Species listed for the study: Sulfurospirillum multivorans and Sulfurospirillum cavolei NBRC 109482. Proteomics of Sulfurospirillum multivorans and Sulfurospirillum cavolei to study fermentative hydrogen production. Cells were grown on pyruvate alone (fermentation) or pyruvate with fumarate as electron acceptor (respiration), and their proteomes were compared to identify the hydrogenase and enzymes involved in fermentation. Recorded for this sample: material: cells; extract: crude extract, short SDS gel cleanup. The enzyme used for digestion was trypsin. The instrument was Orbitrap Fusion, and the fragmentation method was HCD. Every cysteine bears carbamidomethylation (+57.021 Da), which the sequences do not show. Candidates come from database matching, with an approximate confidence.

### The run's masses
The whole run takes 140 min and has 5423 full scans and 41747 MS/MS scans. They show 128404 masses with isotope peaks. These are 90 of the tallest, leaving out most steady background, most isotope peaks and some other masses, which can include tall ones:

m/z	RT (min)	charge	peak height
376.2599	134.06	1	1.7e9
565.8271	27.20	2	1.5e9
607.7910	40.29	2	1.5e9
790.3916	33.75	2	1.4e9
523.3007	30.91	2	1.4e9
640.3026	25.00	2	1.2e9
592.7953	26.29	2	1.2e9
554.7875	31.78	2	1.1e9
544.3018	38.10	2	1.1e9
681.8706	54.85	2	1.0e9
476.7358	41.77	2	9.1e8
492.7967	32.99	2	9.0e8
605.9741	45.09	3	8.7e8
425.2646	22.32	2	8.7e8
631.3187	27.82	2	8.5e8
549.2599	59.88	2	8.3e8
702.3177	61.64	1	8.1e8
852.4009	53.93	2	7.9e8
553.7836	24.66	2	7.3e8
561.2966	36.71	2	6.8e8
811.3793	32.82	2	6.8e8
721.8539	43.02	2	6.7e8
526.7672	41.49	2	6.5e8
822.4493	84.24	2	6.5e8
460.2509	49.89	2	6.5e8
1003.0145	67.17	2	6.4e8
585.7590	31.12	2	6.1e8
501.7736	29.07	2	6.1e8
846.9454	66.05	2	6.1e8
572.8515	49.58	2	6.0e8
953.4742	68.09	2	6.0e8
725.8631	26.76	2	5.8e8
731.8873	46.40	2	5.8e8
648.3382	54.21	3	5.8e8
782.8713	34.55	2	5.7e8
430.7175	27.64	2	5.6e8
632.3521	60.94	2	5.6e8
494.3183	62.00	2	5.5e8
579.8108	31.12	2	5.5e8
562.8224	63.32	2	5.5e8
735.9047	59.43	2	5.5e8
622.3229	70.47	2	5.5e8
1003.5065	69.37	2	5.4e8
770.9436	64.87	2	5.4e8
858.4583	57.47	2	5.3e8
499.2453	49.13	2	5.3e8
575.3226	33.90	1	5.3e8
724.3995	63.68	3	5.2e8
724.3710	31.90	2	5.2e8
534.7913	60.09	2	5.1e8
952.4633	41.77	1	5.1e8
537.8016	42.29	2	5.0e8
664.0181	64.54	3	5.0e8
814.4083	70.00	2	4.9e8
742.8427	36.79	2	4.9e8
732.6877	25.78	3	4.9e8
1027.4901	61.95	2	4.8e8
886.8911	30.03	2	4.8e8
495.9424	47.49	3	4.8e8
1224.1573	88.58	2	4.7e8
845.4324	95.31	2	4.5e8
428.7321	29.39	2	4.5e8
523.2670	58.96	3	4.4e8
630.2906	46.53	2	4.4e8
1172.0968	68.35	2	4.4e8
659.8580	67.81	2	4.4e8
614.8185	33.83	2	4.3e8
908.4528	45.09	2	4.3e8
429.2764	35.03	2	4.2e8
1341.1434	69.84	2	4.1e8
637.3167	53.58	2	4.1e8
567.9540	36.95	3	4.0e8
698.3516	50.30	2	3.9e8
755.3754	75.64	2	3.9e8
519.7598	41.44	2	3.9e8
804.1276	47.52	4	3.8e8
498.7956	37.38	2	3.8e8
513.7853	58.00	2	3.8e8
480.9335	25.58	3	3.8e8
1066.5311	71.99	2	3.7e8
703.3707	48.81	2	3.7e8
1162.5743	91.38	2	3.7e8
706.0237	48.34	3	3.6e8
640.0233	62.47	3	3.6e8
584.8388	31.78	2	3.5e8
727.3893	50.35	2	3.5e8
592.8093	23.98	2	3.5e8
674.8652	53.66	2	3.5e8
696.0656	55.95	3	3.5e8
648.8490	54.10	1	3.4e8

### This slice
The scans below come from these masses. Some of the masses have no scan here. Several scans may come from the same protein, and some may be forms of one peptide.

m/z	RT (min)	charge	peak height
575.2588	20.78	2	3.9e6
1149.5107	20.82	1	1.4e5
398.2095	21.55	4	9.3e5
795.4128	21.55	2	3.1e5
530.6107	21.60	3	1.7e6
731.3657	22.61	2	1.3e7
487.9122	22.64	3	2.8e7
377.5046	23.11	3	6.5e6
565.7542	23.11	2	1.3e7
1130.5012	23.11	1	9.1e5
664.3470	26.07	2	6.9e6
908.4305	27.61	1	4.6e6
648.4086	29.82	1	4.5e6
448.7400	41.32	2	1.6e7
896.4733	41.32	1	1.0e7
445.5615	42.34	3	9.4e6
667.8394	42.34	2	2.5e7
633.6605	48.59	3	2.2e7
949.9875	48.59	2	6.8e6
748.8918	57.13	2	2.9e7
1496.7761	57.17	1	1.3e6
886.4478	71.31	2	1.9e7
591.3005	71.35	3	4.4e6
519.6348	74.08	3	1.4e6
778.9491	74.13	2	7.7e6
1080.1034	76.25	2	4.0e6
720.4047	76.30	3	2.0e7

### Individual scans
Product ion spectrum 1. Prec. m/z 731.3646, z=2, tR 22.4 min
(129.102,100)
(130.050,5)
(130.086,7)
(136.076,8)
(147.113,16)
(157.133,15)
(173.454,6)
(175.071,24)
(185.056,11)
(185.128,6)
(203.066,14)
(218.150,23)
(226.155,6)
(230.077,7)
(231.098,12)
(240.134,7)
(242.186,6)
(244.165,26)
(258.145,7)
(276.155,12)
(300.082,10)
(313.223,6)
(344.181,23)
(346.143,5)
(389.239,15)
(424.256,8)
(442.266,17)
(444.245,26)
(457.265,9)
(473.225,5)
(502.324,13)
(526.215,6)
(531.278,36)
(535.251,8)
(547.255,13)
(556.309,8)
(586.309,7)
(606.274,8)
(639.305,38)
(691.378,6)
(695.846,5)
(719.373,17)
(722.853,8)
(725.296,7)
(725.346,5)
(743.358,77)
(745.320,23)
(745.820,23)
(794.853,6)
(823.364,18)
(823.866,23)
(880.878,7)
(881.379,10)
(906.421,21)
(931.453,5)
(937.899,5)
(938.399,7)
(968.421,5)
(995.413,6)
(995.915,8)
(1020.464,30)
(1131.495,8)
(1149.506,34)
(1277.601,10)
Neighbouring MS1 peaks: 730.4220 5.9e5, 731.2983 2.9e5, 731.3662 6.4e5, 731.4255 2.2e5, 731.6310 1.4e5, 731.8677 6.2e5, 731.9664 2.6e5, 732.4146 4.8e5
Peak assignments: 147.113 (y1 +K) | 218.150 (y2 +A) | 444.245 (y4 +PE) | 531.278 (y5 +S) | 743.358 (y7 +PD) | 906.421 (y8 +Y) | 1020.464 (y9 +N) | 1149.506 (y10 +E) | 1277.601 (y11 +K) | 639.305 (y11 2+) | 695.846 (y12 2+ +L) | 185.128 (b2 +AL) | 313.223 (b3 +K) | 442.266 (b4 +E) | 556.309 (b5 +N) | 719.373 (b6 +Y) | 931.453 (b8 +PD) | 129.102 (y1-H2O) | 130.086 (y1-NH3) | 725.346 (y7-H2O) | 1131.495 (y10-H2O) | 424.256 (b4-H2O) | 157.133 (a2) | 691.378 (a6) | 722.853 (parent-NH3 2+) | 175.071 (DS-CO internal) | 185.056 (DS-H2O internal) | 203.066 (DS internal) | 240.134 (KE-H2O internal) | 242.186 (LK internal) | 258.145 (KE internal) | 526.215 (PDSPE internal) | 535.251 (KENY internal) | 136.076 (immonium Y)
Peptide matches: {"ALKENYPDSPEAK": "99%"}
Source protein: TPR repeat containing periplasmic protein (SMUL_0694, A0AA86DXE3)

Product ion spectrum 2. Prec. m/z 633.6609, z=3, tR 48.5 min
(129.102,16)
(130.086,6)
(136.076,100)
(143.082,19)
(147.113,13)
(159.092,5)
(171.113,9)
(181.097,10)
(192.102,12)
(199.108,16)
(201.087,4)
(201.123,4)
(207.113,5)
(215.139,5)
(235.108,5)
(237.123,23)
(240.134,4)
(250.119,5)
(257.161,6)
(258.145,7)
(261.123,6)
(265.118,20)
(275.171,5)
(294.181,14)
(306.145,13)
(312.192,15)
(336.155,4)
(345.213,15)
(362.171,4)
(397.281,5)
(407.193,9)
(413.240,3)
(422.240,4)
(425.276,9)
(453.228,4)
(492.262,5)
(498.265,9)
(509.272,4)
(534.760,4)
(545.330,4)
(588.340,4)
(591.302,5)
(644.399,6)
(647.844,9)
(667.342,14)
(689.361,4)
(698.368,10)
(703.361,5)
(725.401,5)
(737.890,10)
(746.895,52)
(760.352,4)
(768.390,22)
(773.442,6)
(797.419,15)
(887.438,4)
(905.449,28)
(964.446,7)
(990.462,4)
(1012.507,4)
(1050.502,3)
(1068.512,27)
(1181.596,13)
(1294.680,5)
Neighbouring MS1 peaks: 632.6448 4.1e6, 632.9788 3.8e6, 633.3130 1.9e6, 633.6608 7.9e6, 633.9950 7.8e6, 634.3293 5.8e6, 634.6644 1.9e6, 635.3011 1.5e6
Peak assignments: 147.113 (y1 +K) | 275.171 (y2 +Q) | 422.240 (y3 +F) | 509.272 (y4 +S) | 667.342 (y6 +GT) | 768.390 (y7 +T) | 905.449 (y8 +H) | 453.228 (y8 2+) | 1068.512 (y9 +Y) | 534.760 (y9 2+) | 1181.596 (y10 +L) | 591.302 (y10 2+) | 1294.680 (y11 +L) | 647.844 (y11 2+) | 698.368 (y12 2+ +T) | 746.895 (y13 2+ +P) | 797.419 (y14 2+ +T) | 143.082 (b2 +AA) | 306.145 (b3 +Y) | 407.193 (b4 +T) | 129.102 (y1-H2O) | 130.086 (y1-NH3) | 257.161 (y2-H2O) | 258.145 (y2-NH3) | 887.438 (y8-H2O) | 1050.502 (y9-H2O) | 689.361 (y12-H2O 2+) | 737.890 (y13-H2O 2+) | 171.113 (TP-CO internal) | 181.097 (TP-H2O internal) | 199.108 (TP internal) | 207.113 (AY-CO internal) | 215.139 (TL internal) | 235.108 (AY internal) | 237.123 (YT-CO internal) | 265.118 (YT internal) | 294.181 (PTL-H2O internal) | 312.192 (PTL internal) | 336.155 (AYT internal) | 362.171 (YTP internal) | 413.240 (TPTL internal) | 425.276 (PTLL internal) | 588.340 (PTLLY internal) | 725.401 (PTLLYH internal) | 136.076 (immonium Y)
Peptide matches: {"AAYTPTLLYHTGTSFQK": "99%"}
Source protein: TPR repeat containing periplasmic protein (SMUL_0694, A0AA86DXE3)

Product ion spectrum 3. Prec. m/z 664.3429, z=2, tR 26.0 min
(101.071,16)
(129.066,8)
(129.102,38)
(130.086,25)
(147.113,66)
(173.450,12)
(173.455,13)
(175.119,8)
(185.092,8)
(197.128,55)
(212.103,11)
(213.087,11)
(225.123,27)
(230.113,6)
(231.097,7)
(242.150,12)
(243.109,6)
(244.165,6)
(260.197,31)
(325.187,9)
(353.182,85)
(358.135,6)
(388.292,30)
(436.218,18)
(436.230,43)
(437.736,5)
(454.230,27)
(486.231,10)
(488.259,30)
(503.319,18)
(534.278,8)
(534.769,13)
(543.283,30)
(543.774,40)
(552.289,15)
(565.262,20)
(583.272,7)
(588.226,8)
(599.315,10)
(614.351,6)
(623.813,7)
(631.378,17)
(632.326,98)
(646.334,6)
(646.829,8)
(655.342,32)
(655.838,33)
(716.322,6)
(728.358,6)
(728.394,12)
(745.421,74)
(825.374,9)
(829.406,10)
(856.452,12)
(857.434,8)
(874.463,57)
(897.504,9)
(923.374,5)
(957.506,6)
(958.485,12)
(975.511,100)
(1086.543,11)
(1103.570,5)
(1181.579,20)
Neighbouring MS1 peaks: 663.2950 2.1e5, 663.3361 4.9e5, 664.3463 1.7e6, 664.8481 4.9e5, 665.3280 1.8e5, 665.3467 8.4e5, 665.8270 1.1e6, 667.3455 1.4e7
Peak assignments: 147.113 (y1 +K) | 260.197 (y2 +I) | 388.292 (y3 +K) | 503.319 (y4 +D) | 631.378 (y5 +Q) | 745.421 (y6 +N) | 874.463 (y7 +E) | 437.736 (y7 2+) | 975.511 (y8 +T) | 488.259 (y8 2+) | 1103.570 (y9 +Q) | 552.289 (y9 2+) | 225.123 (b2 +[Gln->pyro-Glu]-QI) | 353.182 (b3 +Q) | 454.230 (b4 +T) | 583.272 (b5 +E) | 825.374 (b7 +NQ) | 1181.579 (b10 +DKI) | 129.102 (y1-H2O) | 130.086 (y1-NH3) | 614.351 (y5-NH3) | 728.394 (y6-NH3) | 856.452 (y7-H2O) | 857.434 (y7-NH3) | 957.506 (y8-H2O) | 958.485 (y8-NH3) | 1086.543 (y9-NH3) | 543.283 (y9-H2O 2+) | 543.774 (y9-NH3 2+) | 436.218 (b4-H2O) | 565.262 (b5-H2O) | 923.374 (b8-NH3) | 197.128 (a2) | 325.187 (a3) | 655.342 (parent-H2O 2+) | 655.838 (parent-NH3 2+) | 212.103 (QT-H2O internal) | 213.087 (TE-H2O internal) | 230.113 (QT internal) | 231.097 (TE internal) | 242.150 (IQ internal) | 243.109 (NQ internal) | 358.135 (NQD internal) | 486.231 (NQDK internal) | 101.071 (immonium Q)
Peptide matches: {"[Gln->pyro-Glu]-QIQTENQDKIK": "90%"}
Source protein: TPR repeat containing periplasmic protein (SMUL_0694, A0AA86DXE3)

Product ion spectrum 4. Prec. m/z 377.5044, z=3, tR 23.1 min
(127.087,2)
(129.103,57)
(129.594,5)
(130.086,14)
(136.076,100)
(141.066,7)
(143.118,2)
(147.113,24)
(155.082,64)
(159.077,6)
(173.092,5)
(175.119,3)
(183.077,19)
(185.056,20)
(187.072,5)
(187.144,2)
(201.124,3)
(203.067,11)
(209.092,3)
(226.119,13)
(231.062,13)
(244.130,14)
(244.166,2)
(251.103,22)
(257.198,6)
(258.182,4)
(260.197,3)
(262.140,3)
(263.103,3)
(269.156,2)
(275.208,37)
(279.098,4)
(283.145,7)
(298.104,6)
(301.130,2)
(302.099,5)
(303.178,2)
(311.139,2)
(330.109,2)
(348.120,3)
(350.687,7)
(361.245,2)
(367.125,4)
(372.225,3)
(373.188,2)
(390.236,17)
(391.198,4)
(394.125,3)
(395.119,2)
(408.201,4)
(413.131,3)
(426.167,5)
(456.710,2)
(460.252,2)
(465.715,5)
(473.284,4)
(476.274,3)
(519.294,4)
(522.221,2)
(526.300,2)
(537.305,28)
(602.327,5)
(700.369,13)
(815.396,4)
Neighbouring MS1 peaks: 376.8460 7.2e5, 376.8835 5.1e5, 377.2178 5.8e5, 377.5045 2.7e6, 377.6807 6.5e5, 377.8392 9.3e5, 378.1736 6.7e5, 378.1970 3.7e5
Peak assignments: 147.113 (y1 +K) | 275.208 (y2 +K) | 390.236 (y3 +D) | 537.305 (y4 +F) | 269.156 (y4 2+) | 700.369 (y5 +Y) | 350.687 (y5 2+) | 815.396 (y6 +D) | 408.201 (y6 2+) | 465.715 (y7 2+ +D) | 129.103 (y1-H2O) | 130.086 (y1-NH3) | 257.198 (y2-H2O) | 258.182 (y2-NH3) | 129.594 (y2-NH3 2+) | 372.225 (y3-H2O) | 519.294 (y4-H2O) | 456.710 (y7-H2O 2+) | 183.077 (b2-H2O) | 298.104 (b3-H2O) | 413.131 (b4-H2O) | 173.092 (a2) | 159.077 (AD-CO internal) | 187.072 (AD internal) | 203.067 (DD-CO internal) | 231.062 (DD internal) | 244.130 (DK internal) | 251.103 (DY-CO internal) | 263.103 (FD internal) | 279.098 (DY internal) | 283.145 (YF-CO internal) | 302.099 (ADD internal) | 311.139 (YF internal) | 391.198 (FDK internal) | 394.125 (DDY internal) | 426.167 (DYF internal) | 136.076 (immonium Y)
Peptide matches: {"EADDYFDKK": "99%"}
Source protein: TPR repeat containing periplasmic protein (SMUL_0694, A0AA86DXE3)

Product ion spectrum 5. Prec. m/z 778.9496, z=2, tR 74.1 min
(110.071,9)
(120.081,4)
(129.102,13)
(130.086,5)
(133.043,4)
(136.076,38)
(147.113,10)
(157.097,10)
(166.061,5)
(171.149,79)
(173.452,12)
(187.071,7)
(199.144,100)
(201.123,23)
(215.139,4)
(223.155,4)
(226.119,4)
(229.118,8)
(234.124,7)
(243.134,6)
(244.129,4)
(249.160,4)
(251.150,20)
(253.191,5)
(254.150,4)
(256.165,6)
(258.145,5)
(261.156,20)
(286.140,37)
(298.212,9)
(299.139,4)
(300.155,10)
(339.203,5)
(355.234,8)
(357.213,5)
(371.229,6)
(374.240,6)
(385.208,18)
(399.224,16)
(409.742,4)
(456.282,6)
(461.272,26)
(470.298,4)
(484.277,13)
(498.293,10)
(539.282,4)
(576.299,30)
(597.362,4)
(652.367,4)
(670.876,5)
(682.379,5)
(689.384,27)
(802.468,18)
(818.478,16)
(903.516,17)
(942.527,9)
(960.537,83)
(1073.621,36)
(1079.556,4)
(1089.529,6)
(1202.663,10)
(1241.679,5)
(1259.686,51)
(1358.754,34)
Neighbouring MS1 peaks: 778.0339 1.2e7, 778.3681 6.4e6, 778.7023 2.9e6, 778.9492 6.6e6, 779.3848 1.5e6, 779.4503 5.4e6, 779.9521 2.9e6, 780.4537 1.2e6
Peak assignments: 147.113 (y1 +K) | 261.156 (y2 +N) | 374.240 (y3 +I) | 461.272 (y4 +S) | 576.299 (y5 +D) | 689.384 (y6 +I) | 802.468 (y7 +L) | 903.516 (y8 +T) | 960.537 (y9 +G) | 1073.621 (y10 +L) | 1202.663 (y11 +E) | 1259.686 (y12 +G) | 1358.754 (y13 +V) | 199.144 (b2 +VV) | 298.212 (b3 +V) | 355.234 (b4 +G) | 484.277 (b5 +E) | 597.362 (b6 +L) | 129.102 (y1-H2O) | 130.086 (y1-NH3) | 244.129 (y2-NH3) | 357.213 (y3-NH3) | 942.527 (y9-H2O) | 1241.679 (y12-H2O) | 670.876 (y13-H2O 2+) | 171.149 (a2) | 456.282 (a5) | 157.097 (VG internal) | 187.071 (GE internal) | 201.123 (SI internal) | 215.139 (TL internal) | 229.118 (ID internal) | 243.134 (EL internal) | 256.165 (VVG internal) | 286.140 (VGE internal) | 300.155 (GEL internal) | 385.208 (VVGE internal) | 399.224 (VGEL internal)
Peptide matches: {"VVVGELGTLIDSINK": "99%"}
Source protein: TPR repeat containing periplasmic protein (SMUL_0694, A0AA86DXE3)

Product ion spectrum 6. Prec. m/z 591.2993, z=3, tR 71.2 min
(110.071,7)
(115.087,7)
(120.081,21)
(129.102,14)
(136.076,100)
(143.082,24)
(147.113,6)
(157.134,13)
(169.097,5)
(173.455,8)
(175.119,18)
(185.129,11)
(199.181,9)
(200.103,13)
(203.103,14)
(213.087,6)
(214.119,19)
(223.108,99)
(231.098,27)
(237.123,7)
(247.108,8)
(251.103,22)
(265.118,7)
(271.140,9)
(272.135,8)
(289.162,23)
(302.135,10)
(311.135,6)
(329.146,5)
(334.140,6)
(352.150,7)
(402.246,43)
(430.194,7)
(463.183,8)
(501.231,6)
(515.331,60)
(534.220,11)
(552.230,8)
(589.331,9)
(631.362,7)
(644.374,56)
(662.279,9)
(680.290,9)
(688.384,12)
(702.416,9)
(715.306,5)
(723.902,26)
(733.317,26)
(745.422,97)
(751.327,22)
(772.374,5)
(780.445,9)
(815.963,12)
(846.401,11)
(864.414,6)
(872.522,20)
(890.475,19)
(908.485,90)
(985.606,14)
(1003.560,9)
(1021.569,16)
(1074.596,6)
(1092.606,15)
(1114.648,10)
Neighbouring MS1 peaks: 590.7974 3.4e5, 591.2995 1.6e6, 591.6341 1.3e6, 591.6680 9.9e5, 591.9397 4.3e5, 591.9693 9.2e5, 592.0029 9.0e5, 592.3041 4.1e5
Peak assignments: 175.119 (y1 +R) | 289.162 (y2 +N) | 402.246 (y3 +L) | 515.331 (y4 +L) | 644.374 (y5 +E) | 745.422 (y6 +T) | 908.485 (y7 +Y) | 1021.569 (y8 +L) | 1092.606 (y9 +A) | 251.103 (b2 +SY) | 352.150 (b3 +T) | 552.230 (b5 +EA) | 680.290 (b6 +Q) | 751.327 (b7 +A) | 864.414 (b8 +L) | 272.135 (y2-NH3) | 890.475 (y7-H2O) | 1003.560 (y8-H2O) | 1074.596 (y9-H2O) | 334.140 (b3-H2O) | 463.183 (b4-H2O) | 534.220 (b5-H2O) | 662.279 (b6-H2O) | 733.317 (b7-H2O) | 846.401 (b8-H2O) | 223.108 (a2) | 157.134 (AL-CO internal) | 185.129 (AL internal) | 200.103 (AQ internal) | 203.103 (TE-CO internal) | 213.087 (TE-H2O internal) | 231.098 (TE internal) | 237.123 (YT-CO internal) | 247.108 (YT-H2O internal) | 265.118 (YT internal) | 271.140 (AQA internal) | 302.135 (TEA internal) | 311.135 (EAQ-H2O internal) | 329.146 (EAQ internal) | 430.194 (TEAQ internal) | 136.076 (immonium Y)
Peptide matches: {"SYTEAQALYTELLNR": "99%"}
Source protein: TPR repeat containing periplasmic protein (SMUL_0694, A0AA86DXE3)
Likely co-fragmented peptide: AAALANFELGLLAENKK (3+, m/z 591.67): 143.082 (b2) | 147.113 (y1) | 214.119 (b3) | 589.331 (y5) | 702.416 (y6) | 872.522 (y8) | 985.606 (y9) | 1114.648 (y10)

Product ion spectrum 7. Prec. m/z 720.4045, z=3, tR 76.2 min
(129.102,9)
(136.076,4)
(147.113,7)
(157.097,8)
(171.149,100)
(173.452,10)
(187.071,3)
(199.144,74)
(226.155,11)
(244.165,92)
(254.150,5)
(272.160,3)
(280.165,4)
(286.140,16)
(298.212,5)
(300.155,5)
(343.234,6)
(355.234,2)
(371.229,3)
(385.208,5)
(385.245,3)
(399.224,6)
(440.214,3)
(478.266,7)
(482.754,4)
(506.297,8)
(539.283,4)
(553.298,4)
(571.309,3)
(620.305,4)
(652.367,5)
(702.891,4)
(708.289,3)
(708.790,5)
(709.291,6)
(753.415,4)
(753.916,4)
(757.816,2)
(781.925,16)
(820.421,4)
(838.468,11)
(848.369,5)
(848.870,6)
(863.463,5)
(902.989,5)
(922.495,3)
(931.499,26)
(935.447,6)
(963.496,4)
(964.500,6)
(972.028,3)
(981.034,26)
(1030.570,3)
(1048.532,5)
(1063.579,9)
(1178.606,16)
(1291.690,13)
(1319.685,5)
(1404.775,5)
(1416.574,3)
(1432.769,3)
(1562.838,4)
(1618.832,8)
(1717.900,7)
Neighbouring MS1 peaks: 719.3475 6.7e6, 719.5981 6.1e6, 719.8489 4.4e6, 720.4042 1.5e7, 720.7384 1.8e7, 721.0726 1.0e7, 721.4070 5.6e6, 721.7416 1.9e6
Compared with scan 5, the neutral mass is about 602.31 Da heavier. Shared peaks include that scan's b2, b3, b4 and y1. Moved by the same mass: that scan's y2 to 863.463 (y7 here), y4 to 1063.579 (y9 here), y5 to 1178.606 (y10 here), y6 to 1291.690 (y11 here), y7 to 1404.775 (y12 here).
Peak assignments: 147.113 (y1 +K) | 244.165 (y2 +P) | 343.234 (y3 +V) | 506.297 (y4 +Y) | 863.463 (y7 +NKD) | 1063.579 (y9 +SI) | 1178.606 (y10 +D) | 1291.690 (y11 +I) | 1404.775 (y12 +L) | 702.891 (y12 2+) | 753.415 (y13 2+ +T) | 1562.838 (y14 +G) | 781.925 (y14 2+) | 838.468 (y15 2+ +L) | 902.989 (y16 2+ +E) | 931.499 (y17 2+ +G) | 981.034 (y18 2+ +V) | 1030.570 (y19 2+ +V) | 199.144 (b2 +VV) | 298.212 (b3 +V) | 355.234 (b4 +G) | 129.102 (y1-H2O) | 226.155 (y2-H2O) | 922.495 (y17-H2O 2+) | 972.028 (y18-H2O 2+) | 171.149 (a2) | 157.097 (VG internal) | 187.071 (GE internal) | 254.150 (LGT-H2O internal) | 272.160 (LGT internal) | 286.140 (VGE internal) | 300.155 (GEL internal) | 385.208 (VVGE internal) | 385.245 (LGTL internal) | 399.224 (VGEL internal) | 136.076 (immonium Y) | 753.916 (y13 2+ 13C)
Peptide matches: {"VVVGELGTLIDSINKDYVPK": "99%"}
Source protein: TPR repeat containing periplasmic protein (SMUL_0694, A0AA86DXE3)

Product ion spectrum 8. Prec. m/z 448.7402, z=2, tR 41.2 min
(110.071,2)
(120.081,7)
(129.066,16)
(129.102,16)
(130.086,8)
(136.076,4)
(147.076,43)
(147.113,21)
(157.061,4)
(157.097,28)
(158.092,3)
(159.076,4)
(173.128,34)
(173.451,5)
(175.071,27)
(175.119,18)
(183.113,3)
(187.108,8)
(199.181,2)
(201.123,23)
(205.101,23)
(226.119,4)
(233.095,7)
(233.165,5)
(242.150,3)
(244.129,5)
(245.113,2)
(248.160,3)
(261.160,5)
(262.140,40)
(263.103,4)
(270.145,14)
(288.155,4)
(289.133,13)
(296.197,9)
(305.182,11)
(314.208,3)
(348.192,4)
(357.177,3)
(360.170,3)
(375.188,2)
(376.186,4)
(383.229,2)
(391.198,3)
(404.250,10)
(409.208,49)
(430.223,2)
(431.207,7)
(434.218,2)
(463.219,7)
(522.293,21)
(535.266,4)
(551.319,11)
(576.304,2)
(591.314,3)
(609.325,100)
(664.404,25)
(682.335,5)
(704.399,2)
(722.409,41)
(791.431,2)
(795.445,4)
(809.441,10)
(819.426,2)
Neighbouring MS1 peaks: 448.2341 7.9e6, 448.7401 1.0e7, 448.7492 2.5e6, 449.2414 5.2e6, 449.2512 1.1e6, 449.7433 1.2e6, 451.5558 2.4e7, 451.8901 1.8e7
Peak assignments: 147.113 (y1 +K) | 262.140 (y2 +D) | 409.208 (y3 +F) | 522.293 (y4 +L) | 609.325 (y5 +S) | 722.409 (y6 +I) | 809.441 (y7 +S) | 175.071 (b2 +SS) | 288.155 (b3 +I) | 375.188 (b4 +S) | 129.102 (y1-H2O) | 130.086 (y1-NH3) | 244.129 (y2-H2O) | 245.113 (y2-NH3) | 391.198 (y3-H2O) | 591.314 (y5-H2O) | 704.399 (y6-H2O) | 791.431 (y7-H2O) | 157.061 (b2-H2O) | 270.145 (b3-H2O) | 357.177 (b4-H2O) | 147.076 (a2) | 173.128 (SI-CO internal) | 183.113 (SI-H2O internal) | 201.123 (SI internal) | 233.165 (LF-CO internal) | 261.160 (LF internal) | 263.103 (FD internal) | 296.197 (ISL-H2O internal) | 314.208 (ISL internal) | 348.192 (SLF internal) | 376.186 (LFD internal) | 463.219 (SLFD internal) | 120.081 (immonium F)
Peptide matches: {"SSISLFDK": "99%"}
Source protein: TPR repeat containing periplasmic protein (SMUL_0694, A0AA86DXE3)
Likely co-fragmented peptide: TMLFVGTK (2+, m/z 448.75): 233.095 (b2) | 248.160 (y2) | 305.182 (y3) | 404.250 (y4) | 551.319 (y5) | 664.404 (y6) | 795.445 (y7)

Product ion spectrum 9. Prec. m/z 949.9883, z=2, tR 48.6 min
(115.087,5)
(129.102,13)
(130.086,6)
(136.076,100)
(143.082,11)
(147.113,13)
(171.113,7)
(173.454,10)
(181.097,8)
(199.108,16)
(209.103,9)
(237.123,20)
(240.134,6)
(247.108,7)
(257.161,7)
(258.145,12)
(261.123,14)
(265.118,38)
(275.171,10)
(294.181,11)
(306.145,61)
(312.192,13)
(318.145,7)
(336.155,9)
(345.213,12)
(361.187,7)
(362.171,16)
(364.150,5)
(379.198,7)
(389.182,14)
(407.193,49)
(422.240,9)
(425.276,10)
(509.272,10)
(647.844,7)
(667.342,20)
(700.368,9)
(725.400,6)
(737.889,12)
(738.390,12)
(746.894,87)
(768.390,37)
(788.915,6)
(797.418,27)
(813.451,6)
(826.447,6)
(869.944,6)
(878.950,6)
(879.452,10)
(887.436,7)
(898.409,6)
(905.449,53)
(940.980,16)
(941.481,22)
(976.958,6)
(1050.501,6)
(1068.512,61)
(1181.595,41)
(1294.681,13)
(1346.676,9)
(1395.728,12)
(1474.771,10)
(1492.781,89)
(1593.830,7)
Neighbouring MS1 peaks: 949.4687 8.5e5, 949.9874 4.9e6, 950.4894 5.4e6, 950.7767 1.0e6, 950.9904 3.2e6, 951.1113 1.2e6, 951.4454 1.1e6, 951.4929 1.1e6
Same neutral mass as scan 2, in a different charge state and at about the same time. Recurring here: that scan's y7, y8, y9, y10, y11, y11 2+, y13 2+ and y14 2+.
Peak assignments: 147.113 (y1 +K) | 275.171 (y2 +Q) | 422.240 (y3 +F) | 509.272 (y4 +S) | 667.342 (y6 +GT) | 768.390 (y7 +T) | 905.449 (y8 +H) | 1068.512 (y9 +Y) | 1181.595 (y10 +L) | 1294.681 (y11 +L) | 647.844 (y11 2+) | 1395.728 (y12 +T) | 1492.781 (y13 +P) | 746.894 (y13 2+) | 1593.830 (y14 +T) | 797.418 (y14 2+) | 878.950 (y15 2+ +Y) | 143.082 (b2 +AA) | 306.145 (b3 +Y) | 407.193 (b4 +T) | 129.102 (y1-H2O) | 130.086 (y1-NH3) | 257.161 (y2-H2O) | 258.145 (y2-NH3) | 887.436 (y8-H2O) | 1050.501 (y9-H2O) | 1474.771 (y13-H2O) | 737.889 (y13-H2O 2+) | 869.944 (y15-H2O 2+) | 389.182 (b4-H2O) | 700.368 (b7-H2O) | 813.451 (b8-H2O) | 115.087 (a2) | 379.198 (a4) | 940.980 (parent-H2O 2+) | 941.481 (parent-NH3 2+) | 171.113 (TP-CO internal) | 181.097 (TP-H2O internal) | 199.108 (TP internal) | 237.123 (YT-CO internal) | 247.108 (YT-H2O internal) | 265.118 (YT internal) | 294.181 (PTL-H2O internal) | 312.192 (PTL internal) | 318.145 (AYT-H2O internal) | 336.155 (AYT internal) | 362.171 (YTP internal) | 425.276 (PTLL internal) | 725.400 (PTLLYH internal) | 136.076 (immonium Y) | 738.390 (y13-H2O 2+ 13C) | 879.452 (y15 2+ 13C)
Peptide matches: {"AAYTPTLLYHTGTSFQK": "99%"}
Source protein: TPR repeat containing periplasmic protein (SMUL_0694, A0AA86DXE3)

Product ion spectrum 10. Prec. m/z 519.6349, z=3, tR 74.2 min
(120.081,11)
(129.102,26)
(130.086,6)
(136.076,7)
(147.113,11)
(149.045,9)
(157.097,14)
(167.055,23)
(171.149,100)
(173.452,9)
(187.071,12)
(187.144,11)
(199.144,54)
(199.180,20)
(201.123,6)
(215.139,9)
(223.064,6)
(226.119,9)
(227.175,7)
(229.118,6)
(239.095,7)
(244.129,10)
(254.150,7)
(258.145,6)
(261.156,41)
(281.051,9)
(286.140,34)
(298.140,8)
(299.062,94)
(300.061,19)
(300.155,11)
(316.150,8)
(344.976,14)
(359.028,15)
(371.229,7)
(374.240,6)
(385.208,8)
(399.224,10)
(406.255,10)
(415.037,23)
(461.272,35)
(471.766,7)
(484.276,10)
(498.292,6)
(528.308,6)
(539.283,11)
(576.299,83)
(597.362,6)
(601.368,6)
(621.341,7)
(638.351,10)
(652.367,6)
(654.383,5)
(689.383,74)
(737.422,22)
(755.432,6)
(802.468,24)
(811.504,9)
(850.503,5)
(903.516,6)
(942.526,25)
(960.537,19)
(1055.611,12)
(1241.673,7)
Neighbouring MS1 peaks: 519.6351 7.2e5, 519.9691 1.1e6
The same neutral mass as scan 5, at another charge and at about the same time. The peaks in common include that scan's y2, y3, y4, y5, y6, y7, y8 and y9.
Peak assignments: 147.113 (y1 +K) | 261.156 (y2 +N) | 374.240 (y3 +I) | 461.272 (y4 +S) | 576.299 (y5 +D) | 689.383 (y6 +I) | 802.468 (y7 +L) | 903.516 (y8 +T) | 960.537 (y9 +G) | 199.144 (b2 +VV) | 484.276 (b5 +VGE) | 597.362 (b6 +L) | 654.383 (b7 +G) | 755.432 (b8 +T) | 129.102 (y1-H2O) | 130.086 (y1-NH3) | 244.129 (y2-NH3) | 942.526 (y9-H2O) | 471.766 (y9-H2O 2+) | 1055.611 (y10-H2O) | 528.308 (y10-H2O 2+) | 1241.673 (y12-H2O) | 621.341 (y12-H2O 2+) | 737.422 (b8-H2O) | 850.503 (b9-H2O) | 171.149 (a2) | 157.097 (VG internal) | 187.071 (GE internal) | 187.144 (TL-CO internal) | 199.180 (LI-CO internal) | 201.123 (SI internal) | 215.139 (TL internal) | 227.175 (LI internal) | 229.118 (ID internal) | 286.140 (VGE internal) | 298.140 (IDS-H2O internal) | 300.155 (GEL internal) | 316.150 (IDS internal) | 385.208 (VVGE internal) | 399.224 (VGEL internal)
Peptide matches: {"VVVGELGTLIDSINK": "99%"}
Source protein: TPR repeat containing periplasmic protein (SMUL_0694, A0AA86DXE3)

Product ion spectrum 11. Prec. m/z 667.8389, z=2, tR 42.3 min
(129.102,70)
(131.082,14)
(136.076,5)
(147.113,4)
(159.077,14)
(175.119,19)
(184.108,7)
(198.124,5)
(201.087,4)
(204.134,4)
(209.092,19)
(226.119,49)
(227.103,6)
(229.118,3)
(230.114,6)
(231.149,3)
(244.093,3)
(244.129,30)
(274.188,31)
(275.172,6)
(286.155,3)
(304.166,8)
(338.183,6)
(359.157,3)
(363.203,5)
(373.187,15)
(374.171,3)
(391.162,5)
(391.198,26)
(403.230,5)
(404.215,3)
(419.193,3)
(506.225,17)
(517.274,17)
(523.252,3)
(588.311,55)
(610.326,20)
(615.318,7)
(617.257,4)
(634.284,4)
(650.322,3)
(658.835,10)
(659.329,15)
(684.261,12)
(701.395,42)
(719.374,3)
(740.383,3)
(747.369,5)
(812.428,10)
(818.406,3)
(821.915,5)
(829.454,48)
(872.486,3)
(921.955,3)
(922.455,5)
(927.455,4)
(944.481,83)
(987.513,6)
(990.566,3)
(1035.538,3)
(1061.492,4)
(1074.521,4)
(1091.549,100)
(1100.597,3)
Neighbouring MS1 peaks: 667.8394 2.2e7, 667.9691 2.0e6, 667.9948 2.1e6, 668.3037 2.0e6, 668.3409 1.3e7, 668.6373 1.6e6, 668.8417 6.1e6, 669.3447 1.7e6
Peak assignments: 175.119 (y1 +R) | 274.188 (y2 +V) | 403.230 (y3 +E) | 517.274 (y4 +N) | 588.311 (y5 +A) | 701.395 (y6 +L) | 829.454 (y7 +Q) | 944.481 (y8 +D) | 1091.549 (y9 +F) | 610.326 (y10 2+ +K) | 244.129 (b2 +DK) | 391.198 (b3 +F) | 506.225 (b4 +D) | 634.284 (b5 +Q) | 747.369 (b6 +L) | 818.406 (b7 +A) | 1061.492 (b9 +NE) | 812.428 (y7-NH3) | 927.455 (y8-NH3) | 1074.521 (y9-NH3) | 226.119 (b2-H2O) | 227.103 (b2-NH3) | 373.187 (b3-H2O) | 374.171 (b3-NH3) | 617.257 (b5-NH3) | 363.203 (a3) | 719.374 (a6) | 658.835 (parent-H2O 2+) | 659.329 (parent-NH3 2+) | 229.118 (EV internal) | 244.093 (DQ internal) | 391.162 (FDQ internal)
Peptide matches: {"DKFDQLANEVR": "99%"}
Source protein: TPR repeat containing periplasmic protein (SMUL_0694, A0AA86DXE3)

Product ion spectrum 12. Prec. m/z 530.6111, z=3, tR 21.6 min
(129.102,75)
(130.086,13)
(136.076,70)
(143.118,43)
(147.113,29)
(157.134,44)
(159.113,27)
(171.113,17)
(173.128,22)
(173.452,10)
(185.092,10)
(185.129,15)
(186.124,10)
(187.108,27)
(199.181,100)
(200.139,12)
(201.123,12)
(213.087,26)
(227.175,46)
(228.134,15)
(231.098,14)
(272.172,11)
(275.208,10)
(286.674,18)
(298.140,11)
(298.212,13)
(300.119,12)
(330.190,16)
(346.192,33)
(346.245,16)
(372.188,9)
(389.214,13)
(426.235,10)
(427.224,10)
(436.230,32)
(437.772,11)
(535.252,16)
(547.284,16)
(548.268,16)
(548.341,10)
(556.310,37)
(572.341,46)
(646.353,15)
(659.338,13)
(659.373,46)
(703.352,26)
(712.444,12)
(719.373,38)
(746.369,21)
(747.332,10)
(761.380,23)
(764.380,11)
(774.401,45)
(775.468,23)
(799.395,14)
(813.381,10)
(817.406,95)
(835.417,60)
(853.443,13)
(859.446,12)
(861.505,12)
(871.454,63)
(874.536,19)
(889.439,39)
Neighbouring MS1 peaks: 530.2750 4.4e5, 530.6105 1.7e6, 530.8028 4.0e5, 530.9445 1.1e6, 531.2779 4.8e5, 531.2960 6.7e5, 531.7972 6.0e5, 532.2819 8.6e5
Compared with scan 1, the neutral mass is about 128.10 Da heavier. The peaks in common include that scan's b2, b5, b6 and y1. Moved by the same mass, divided by the ion's charge: scan 1's y2 to 346.245 (y3 here), y4 to 572.341 (y5 here), y5 to 659.373 (y6 here), y7 to 871.454 (y8 here), y11 2+ to 703.352 (y12 2+ here).
Peak assignments: 147.113 (y1 +K) | 275.208 (y2 +K) | 346.245 (y3 +A) | 572.341 (y5 +PE) | 286.674 (y5 2+) | 659.373 (y6 +S) | 330.190 (y6 2+) | 774.401 (y7 +D) | 871.454 (y8 +P) | 436.230 (y8 2+) | 703.352 (y12 2+) | 185.129 (b2 +AL) | 556.310 (b5 +KEN) | 719.373 (b6 +Y) | 129.102 (y1-H2O) | 130.086 (y1-NH3) | 853.443 (y8-H2O) | 427.224 (y8-H2O 2+) | 799.395 (b7-NH3) | 157.134 (a2) | 298.140 (PEA internal) | 300.119 (PDS internal) | 372.188 (KEN internal) | 426.235 (PEAK internal) | 535.252 (KENY internal) | 136.076 (immonium Y)
Peptide matches: {"ALKENYPDSPEAKK": "99%"}
Source protein: TPR repeat containing periplasmic protein (SMUL_0694, A0AA86DXE3)

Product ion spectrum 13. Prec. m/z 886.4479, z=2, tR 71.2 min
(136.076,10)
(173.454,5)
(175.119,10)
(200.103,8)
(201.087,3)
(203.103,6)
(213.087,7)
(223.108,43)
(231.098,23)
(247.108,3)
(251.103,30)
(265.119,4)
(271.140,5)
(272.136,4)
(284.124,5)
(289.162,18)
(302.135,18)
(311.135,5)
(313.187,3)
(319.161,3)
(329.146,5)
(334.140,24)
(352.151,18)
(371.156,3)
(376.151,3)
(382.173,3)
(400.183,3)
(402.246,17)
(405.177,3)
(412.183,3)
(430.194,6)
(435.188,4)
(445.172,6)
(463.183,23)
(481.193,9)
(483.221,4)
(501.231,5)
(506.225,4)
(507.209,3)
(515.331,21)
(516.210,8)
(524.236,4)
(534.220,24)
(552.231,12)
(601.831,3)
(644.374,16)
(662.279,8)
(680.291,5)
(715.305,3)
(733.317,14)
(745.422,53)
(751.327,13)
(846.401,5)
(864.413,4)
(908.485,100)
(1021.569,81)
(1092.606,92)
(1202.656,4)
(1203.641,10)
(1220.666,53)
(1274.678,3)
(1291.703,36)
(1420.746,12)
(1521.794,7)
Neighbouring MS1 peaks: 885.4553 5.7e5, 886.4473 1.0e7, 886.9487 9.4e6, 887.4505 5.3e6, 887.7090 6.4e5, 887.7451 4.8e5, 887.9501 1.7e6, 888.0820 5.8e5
Same neutral mass as scan 6, at another charge and at about the same time. The peaks in common include that scan's y2, y3, y4, y5, y6, y7, y8 and y9.
Peak assignments: 175.119 (y1 +R) | 289.162 (y2 +N) | 402.246 (y3 +L) | 515.331 (y4 +L) | 644.374 (y5 +E) | 745.422 (y6 +T) | 908.485 (y7 +Y) | 1021.569 (y8 +L) | 1092.606 (y9 +A) | 1220.666 (y10 +Q) | 1291.703 (y11 +A) | 1420.746 (y12 +E) | 1521.794 (y13 +T) | 251.103 (b2 +SY) | 352.151 (b3 +T) | 481.193 (b4 +E) | 552.231 (b5 +A) | 680.291 (b6 +Q) | 751.327 (b7 +A) | 864.413 (b8 +L) | 272.136 (y2-NH3) | 1202.656 (y10-H2O) | 1203.641 (y10-NH3) | 601.831 (y10-H2O 2+) | 1274.678 (y11-NH3) | 334.140 (b3-H2O) | 463.183 (b4-H2O) | 534.220 (b5-H2O) | 662.279 (b6-H2O) | 733.317 (b7-H2O) | 846.401 (b8-H2O) | 223.108 (a2) | 524.236 (a5) | 200.103 (AQ internal) | 201.087 (EA internal) | 203.103 (TE-CO internal) | 213.087 (TE-H2O internal) | 231.098 (TE internal) | 247.108 (YT-H2O internal) | 265.119 (YT internal) | 271.140 (AQA internal) | 284.124 (TEA-H2O internal) | 302.135 (TEA internal) | 311.135 (EAQ-H2O internal) | 313.187 (QAL internal) | 329.146 (EAQ internal) | 400.183 (EAQA internal) | 430.194 (TEAQ internal) | 136.076 (immonium Y)
Peptide matches: {"SYTEAQALYTELLNR": "99%"}
Source protein: TPR repeat containing periplasmic protein (SMUL_0694, A0AA86DXE3)

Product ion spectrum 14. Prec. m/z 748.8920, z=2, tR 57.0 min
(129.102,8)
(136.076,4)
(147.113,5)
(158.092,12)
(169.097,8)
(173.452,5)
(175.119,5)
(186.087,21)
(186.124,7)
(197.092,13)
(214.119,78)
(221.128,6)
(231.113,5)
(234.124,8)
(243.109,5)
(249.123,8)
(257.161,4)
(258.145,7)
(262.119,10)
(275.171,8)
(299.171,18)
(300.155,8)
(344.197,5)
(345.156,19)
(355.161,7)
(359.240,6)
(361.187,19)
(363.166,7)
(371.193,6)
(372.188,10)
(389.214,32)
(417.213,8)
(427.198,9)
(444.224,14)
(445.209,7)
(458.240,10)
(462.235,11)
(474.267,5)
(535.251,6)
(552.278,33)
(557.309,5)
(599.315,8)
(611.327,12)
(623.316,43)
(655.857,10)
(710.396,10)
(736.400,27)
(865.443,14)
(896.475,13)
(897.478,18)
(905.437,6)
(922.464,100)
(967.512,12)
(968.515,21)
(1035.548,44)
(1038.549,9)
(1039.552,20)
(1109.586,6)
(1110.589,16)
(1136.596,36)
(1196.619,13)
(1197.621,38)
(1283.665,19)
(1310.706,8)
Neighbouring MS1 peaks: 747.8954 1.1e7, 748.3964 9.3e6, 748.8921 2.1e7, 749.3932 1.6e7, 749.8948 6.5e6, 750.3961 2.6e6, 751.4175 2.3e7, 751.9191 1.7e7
Peak assignments: 147.113 (y1 +K) | 275.171 (y2 +Q) | 389.214 (y3 +N) | 552.278 (y4 +Y) | 623.316 (y5 +A) | 736.400 (y6 +I) | 865.443 (y7 +E) | 922.464 (y8 +G) | 1035.548 (y9 +L) | 1136.596 (y10 +T) | 1283.665 (y11 +F) | 214.119 (b2 +VN) | 361.187 (b3 +F) | 462.235 (b4 +T) | 129.102 (y1-H2O) | 257.161 (y2-H2O) | 258.145 (y2-NH3) | 372.188 (y3-NH3) | 535.251 (y4-NH3) | 905.437 (y8-NH3) | 197.092 (b2-NH3) | 444.224 (b4-H2O) | 445.209 (b4-NH3) | 557.309 (b5-H2O) | 186.124 (a2) | 221.128 (FT-CO internal) | 231.113 (FT-H2O internal) | 234.124 (NF-CO internal) | 243.109 (NQ internal) | 249.123 (FT internal) | 262.119 (NF internal) | 300.155 (LGE internal) | 345.156 (NFT-H2O internal) | 363.166 (NFT internal) | 371.193 (GEIA internal) | 136.076 (immonium Y)
Peptide matches: {"VNFTLGEIAYNQK": "99%"}
Source protein: TPR repeat containing periplasmic protein (SMUL_0694, A0AA86DXE3)
Likely co-fragmented peptide: NALSAAAWVHDIAR (2+, m/z 747.90): 175.119 (y1) | 186.087 (b2) | 299.171 (b3) | 359.240 (y3) | 474.267 (y4) | 599.315 (b7) | 611.327 (y5) | 710.396 (y6) | 896.475 (y7) | 967.512 (y8) | 1038.549 (y9) | 1109.586 (y10) | 1196.619 (y11)

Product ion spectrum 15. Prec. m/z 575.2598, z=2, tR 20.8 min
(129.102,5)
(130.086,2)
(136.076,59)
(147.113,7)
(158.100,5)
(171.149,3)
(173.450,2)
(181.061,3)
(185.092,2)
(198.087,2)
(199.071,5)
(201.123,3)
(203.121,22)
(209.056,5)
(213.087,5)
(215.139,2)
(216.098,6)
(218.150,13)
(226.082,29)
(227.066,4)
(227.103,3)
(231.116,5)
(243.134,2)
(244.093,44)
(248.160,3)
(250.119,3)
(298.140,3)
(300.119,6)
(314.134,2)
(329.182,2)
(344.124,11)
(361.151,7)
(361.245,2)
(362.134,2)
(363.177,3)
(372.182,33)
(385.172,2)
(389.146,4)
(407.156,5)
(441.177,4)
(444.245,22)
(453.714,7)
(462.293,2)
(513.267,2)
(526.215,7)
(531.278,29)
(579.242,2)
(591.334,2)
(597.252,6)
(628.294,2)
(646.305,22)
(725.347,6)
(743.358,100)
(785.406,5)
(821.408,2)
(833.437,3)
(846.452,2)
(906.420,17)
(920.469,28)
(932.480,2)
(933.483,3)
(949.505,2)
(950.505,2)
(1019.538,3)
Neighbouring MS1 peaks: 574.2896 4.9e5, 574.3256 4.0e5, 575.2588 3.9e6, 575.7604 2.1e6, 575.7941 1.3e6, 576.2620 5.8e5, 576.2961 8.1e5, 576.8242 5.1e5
Compared with scan 1, this peptide measures about 312.21 Da lighter. Shared peaks include that scan's y1, y2, y4, y5, y7 and y8. Moved by the same mass: scan 1's b5 to 244.093 (b2 here), b6 to 407.156 (b3 here).
Peak assignments: 147.113 (y1 +K) | 218.150 (y2 +A) | 444.245 (y4 +PE) | 531.278 (y5 +S) | 646.305 (y6 +D) | 743.358 (y7 +P) | 372.182 (y7 2+) | 906.420 (y8 +Y) | 453.714 (y8 2+) | 244.093 (b2 +EN) | 407.156 (b3 +Y) | 129.102 (y1-H2O) | 130.086 (y1-NH3) | 201.123 (y2-NH3) | 329.182 (y3-H2O) | 513.267 (y5-H2O) | 628.294 (y6-H2O) | 725.347 (y7-H2O) | 363.177 (y7-H2O 2+) | 226.082 (b2-H2O) | 227.066 (b2-NH3) | 389.146 (b3-H2O) | 216.098 (a2) | 185.092 (SP internal) | 213.087 (PD internal) | 227.103 (PE internal) | 298.140 (PEA internal) | 300.119 (PDS internal) | 314.134 (SPE internal) | 385.172 (SPEA internal) | 526.215 (PDSPE internal) | 597.252 (PDSPEA internal) | 136.076 (immonium Y)
Peptide matches: {"ENYPDSPEAK": "99%"}
Source protein: TPR repeat containing periplasmic protein (SMUL_0694, A0AA86DXE3)

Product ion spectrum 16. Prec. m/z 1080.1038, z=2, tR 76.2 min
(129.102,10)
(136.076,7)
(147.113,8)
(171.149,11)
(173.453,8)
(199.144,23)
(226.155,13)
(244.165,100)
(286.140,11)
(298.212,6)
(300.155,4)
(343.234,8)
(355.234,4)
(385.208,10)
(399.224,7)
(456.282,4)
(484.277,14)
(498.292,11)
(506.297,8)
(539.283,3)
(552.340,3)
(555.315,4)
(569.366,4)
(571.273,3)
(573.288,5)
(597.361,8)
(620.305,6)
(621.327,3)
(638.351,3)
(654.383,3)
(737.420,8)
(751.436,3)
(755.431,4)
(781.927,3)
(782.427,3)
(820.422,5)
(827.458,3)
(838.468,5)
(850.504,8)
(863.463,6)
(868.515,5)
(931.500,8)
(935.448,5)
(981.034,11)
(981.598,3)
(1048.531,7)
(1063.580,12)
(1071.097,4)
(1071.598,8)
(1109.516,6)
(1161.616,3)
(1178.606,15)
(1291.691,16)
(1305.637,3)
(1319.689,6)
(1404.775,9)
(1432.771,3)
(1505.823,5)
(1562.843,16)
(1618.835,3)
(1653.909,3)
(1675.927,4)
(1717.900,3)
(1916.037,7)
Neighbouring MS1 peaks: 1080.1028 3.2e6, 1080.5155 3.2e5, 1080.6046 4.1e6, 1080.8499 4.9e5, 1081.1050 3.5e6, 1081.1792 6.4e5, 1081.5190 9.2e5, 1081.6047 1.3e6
The same neutral mass as scan 7, in a different charge state and at about the same time. Recurring here: that scan's y10, y11, y12, y14, y14 2+, y15 2+, y17 2+ and y18 2+.
Peak assignments: 147.113 (y1 +K) | 244.165 (y2 +P) | 343.234 (y3 +V) | 506.297 (y4 +Y) | 621.327 (y5 +D) | 863.463 (y7 +NK) | 1063.580 (y9 +SI) | 1178.606 (y10 +D) | 1291.691 (y11 +I) | 1404.775 (y12 +L) | 1505.823 (y13 +T) | 1562.843 (y14 +G) | 781.927 (y14 2+) | 1675.927 (y15 +L) | 838.468 (y15 2+) | 931.500 (y17 2+ +GE) | 981.034 (y18 2+ +V) | 199.144 (b2 +VV) | 298.212 (b3 +V) | 355.234 (b4 +G) | 484.277 (b5 +E) | 597.361 (b6 +L) | 654.383 (b7 +G) | 755.431 (b8 +T) | 868.515 (b9 +L) | 981.598 (b10 +I) | 1653.909 (b16) | 827.458 (b16 2+) | 1916.037 (b18 +YV) | 129.102 (y1-H2O) | 226.155 (y2-H2O) | 737.420 (b8-H2O) | 850.504 (b9-H2O) | 171.149 (a2) | 456.282 (a5) | 569.366 (a6) | 1071.097 (parent-H2O 2+) | 1071.598 (parent-NH3 2+) | 286.140 (VGE internal) | 300.155 (GEL internal) | 385.208 (VVGE internal) | 399.224 (VGEL internal) | 136.076 (immonium Y) | 782.427 (y14 2+ 13C)
Peptide matches: {"VVVGELGTLIDSINKDYVPK": "99%"}
Source protein: TPR repeat containing periplasmic protein (SMUL_0694, A0AA86DXE3)

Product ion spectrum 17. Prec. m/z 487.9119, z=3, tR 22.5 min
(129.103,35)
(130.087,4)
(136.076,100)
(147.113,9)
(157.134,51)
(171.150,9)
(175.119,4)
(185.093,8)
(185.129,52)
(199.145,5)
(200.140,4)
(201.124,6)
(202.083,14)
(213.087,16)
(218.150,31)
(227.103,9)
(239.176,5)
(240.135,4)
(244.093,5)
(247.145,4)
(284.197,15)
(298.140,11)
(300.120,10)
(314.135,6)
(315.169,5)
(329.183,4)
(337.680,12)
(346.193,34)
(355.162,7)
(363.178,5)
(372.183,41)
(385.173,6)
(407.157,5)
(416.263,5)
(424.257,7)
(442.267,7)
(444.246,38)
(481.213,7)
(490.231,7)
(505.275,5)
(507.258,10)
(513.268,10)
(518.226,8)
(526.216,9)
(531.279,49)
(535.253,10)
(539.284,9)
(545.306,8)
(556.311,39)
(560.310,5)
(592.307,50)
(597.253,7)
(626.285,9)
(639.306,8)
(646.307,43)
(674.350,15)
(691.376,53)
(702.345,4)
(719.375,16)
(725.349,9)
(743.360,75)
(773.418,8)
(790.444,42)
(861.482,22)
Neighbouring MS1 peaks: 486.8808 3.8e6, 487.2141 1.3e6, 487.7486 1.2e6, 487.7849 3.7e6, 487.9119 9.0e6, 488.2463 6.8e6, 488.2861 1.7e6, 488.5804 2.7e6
Same neutral mass as scan 1, in a different charge state and at about the same time. Recurring here: scan 1's b5, b6, y1, y2, y4, y5, y7 and y11 2+.
Peak assignments: 147.113 (y1 +K) | 218.150 (y2 +A) | 444.246 (y4 +PE) | 531.279 (y5 +S) | 646.307 (y6 +D) | 743.360 (y7 +P) | 372.183 (y7 2+) | 639.306 (y11 2+) | 185.129 (b2 +AL) | 442.267 (b4 +KE) | 556.311 (b5 +N) | 719.375 (b6 +Y) | 129.103 (y1-H2O) | 130.087 (y1-NH3) | 200.140 (y2-H2O) | 201.124 (y2-NH3) | 329.183 (y3-H2O) | 513.268 (y5-H2O) | 725.349 (y7-H2O) | 363.178 (y7-H2O 2+) | 424.257 (b4-H2O) | 539.284 (b5-NH3) | 702.345 (b6-NH3) | 157.134 (a2) | 691.376 (a6) | 185.093 (SP internal) | 213.087 (PD internal) | 227.103 (PE internal) | 244.093 (EN internal) | 298.140 (PEA internal) | 300.120 (PDS internal) | 314.135 (SPE internal) | 385.173 (SPEA internal) | 407.157 (ENY internal) | 526.216 (PDSPE internal) | 535.253 (KENY internal) | 597.253 (PDSPEA internal) | 136.076 (immonium Y)
Peptide matches: {"ALKENYPDSPEAK": "99%"}
Source protein: TPR repeat containing periplasmic protein (SMUL_0694, A0AA86DXE3)
Likely co-fragmented peptide: SNVEELGAR (2+, m/z 487.75): 175.119 (y1) | 202.083 (b2) | 416.263 (y4) | 545.306 (y5) | 674.350 (y6) | 773.418 (y7)

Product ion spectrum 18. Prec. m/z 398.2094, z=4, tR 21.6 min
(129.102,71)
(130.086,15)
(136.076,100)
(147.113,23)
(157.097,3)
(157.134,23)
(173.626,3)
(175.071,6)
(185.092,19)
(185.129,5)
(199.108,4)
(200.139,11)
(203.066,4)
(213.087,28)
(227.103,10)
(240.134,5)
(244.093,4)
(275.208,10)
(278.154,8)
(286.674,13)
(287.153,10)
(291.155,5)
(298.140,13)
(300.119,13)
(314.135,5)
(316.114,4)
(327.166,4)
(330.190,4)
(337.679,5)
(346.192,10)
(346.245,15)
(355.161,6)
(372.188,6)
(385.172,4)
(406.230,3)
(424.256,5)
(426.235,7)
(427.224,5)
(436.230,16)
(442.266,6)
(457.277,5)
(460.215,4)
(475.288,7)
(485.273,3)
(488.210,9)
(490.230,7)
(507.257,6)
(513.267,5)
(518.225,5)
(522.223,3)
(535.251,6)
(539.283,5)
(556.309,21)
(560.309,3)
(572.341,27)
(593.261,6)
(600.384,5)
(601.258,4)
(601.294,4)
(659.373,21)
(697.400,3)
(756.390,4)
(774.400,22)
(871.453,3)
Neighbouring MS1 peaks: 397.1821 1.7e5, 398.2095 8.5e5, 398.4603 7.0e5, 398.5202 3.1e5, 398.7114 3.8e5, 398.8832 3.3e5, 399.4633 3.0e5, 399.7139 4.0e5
The same neutral mass as scan 12, in a different charge state and at about the same time. Shared peaks include that scan's y3, y5, y5 2+, y6, y6 2+, y7, y8 and y8 2+.
Peak assignments: 147.113 (y1 +K) | 275.208 (y2 +K) | 346.245 (y3 +A) | 173.626 (y3 2+) | 475.288 (y4 +E) | 572.341 (y5 +P) | 286.674 (y5 2+) | 659.373 (y6 +S) | 330.190 (y6 2+) | 774.400 (y7 +D) | 871.453 (y8 +P) | 436.230 (y8 2+) | 291.155 (y8 3+) | 185.129 (b2 +AL) | 442.266 (b4 +KE) | 556.309 (b5 +N) | 129.102 (y1-H2O) | 130.086 (y1-NH3) | 457.277 (y4-H2O) | 756.390 (y7-H2O) | 427.224 (y8-H2O 2+) | 424.256 (b4-H2O) | 539.283 (b5-NH3) | 157.134 (a2) | 157.097 (SP-CO internal) | 175.071 (DS-CO internal) | 185.092 (SP internal) | 199.108 (PE-CO internal) | 200.139 (AK internal) | 203.066 (DS internal) | 213.087 (PD internal) | 227.103 (PE internal) | 244.093 (EN internal) | 298.140 (PEA internal) | 300.119 (PDS internal) | 314.135 (SPE internal) | 372.188 (KEN internal) | 385.172 (SPEA internal) | 426.235 (PEAK internal) | 485.273 (LKEN internal) | 535.251 (KENY internal) | 136.076 (immonium Y)
Peptide matches: {"ALKENYPDSPEAKK": "99%"}
Source protein: TPR repeat containing periplasmic protein (SMUL_0694, A0AA86DXE3)

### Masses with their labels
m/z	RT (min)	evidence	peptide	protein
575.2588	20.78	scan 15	ENYPDSPEAK	TPR repeat containing periplasmic protein (A0AA86DXE3)
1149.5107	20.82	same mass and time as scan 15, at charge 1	ENYPDSPEAK	TPR repeat containing periplasmic protein (A0AA86DXE3)
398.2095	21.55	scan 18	ALKENYPDSPEAKK	TPR repeat containing periplasmic protein (A0AA86DXE3)
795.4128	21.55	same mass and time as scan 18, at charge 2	ALKENYPDSPEAKK	TPR repeat containing periplasmic protein (A0AA86DXE3)
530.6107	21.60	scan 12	ALKENYPDSPEAKK	TPR repeat containing periplasmic protein (A0AA86DXE3)
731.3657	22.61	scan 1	ALKENYPDSPEAK	TPR repeat containing periplasmic protein (A0AA86DXE3)
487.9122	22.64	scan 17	ALKENYPDSPEAK	TPR repeat containing periplasmic protein (A0AA86DXE3)
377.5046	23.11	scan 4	EADDYFDKK	TPR repeat containing periplasmic protein (A0AA86DXE3)
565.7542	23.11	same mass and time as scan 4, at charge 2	EADDYFDKK	TPR repeat containing periplasmic protein (A0AA86DXE3)
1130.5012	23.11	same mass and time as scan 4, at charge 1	EADDYFDKK	TPR repeat containing periplasmic protein (A0AA86DXE3)
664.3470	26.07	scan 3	[Gln->pyro-Glu]-QIQTENQDKIK	TPR repeat containing periplasmic protein (A0AA86DXE3)
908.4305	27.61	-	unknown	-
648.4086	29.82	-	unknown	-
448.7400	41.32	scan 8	SSISLFDK	TPR repeat containing periplasmic protein (A0AA86DXE3)
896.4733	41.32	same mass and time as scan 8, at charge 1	SSISLFDK	TPR repeat containing periplasmic protein (A0AA86DXE3)
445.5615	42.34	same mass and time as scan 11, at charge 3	DKFDQLANEVR	TPR repeat containing periplasmic protein (A0AA86DXE3)
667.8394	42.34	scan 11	DKFDQLANEVR	TPR repeat containing periplasmic protein (A0AA86DXE3)
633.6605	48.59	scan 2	AAYTPTLLYHTGTSFQK	TPR repeat containing periplasmic protein (A0AA86DXE3)
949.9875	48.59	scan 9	AAYTPTLLYHTGTSFQK	TPR repeat containing periplasmic protein (A0AA86DXE3)
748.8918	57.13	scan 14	VNFTLGEIAYNQK	TPR repeat containing periplasmic protein (A0AA86DXE3)
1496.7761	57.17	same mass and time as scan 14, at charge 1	VNFTLGEIAYNQK	TPR repeat containing periplasmic protein (A0AA86DXE3)
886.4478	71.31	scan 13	SYTEAQALYTELLNR	TPR repeat containing periplasmic protein (A0AA86DXE3)
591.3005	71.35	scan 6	SYTEAQALYTELLNR	TPR repeat containing periplasmic protein (A0AA86DXE3)
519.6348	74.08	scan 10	VVVGELGTLIDSINK	TPR repeat containing periplasmic protein (A0AA86DXE3)
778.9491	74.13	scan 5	VVVGELGTLIDSINK	TPR repeat containing periplasmic protein (A0AA86DXE3)
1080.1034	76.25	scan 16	VVVGELGTLIDSINKDYVPK	TPR repeat containing periplasmic protein (A0AA86DXE3)
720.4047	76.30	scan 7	VVVGELGTLIDSINKDYVPK	TPR repeat containing periplasmic protein (A0AA86DXE3)

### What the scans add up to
- Scans 1, 2, 3, 4, 5, 6, 7, 8, 9, 10, 11, 12, 13, 14, 15, 16, 17 and 18: 12 peptides of TPR repeat containing periplasmic protein (SMUL_0694, A0AA86DXE3). These scans cover residues 70-111, 152-175, 182-194, 205-229 and 242-255 of its 257 residues.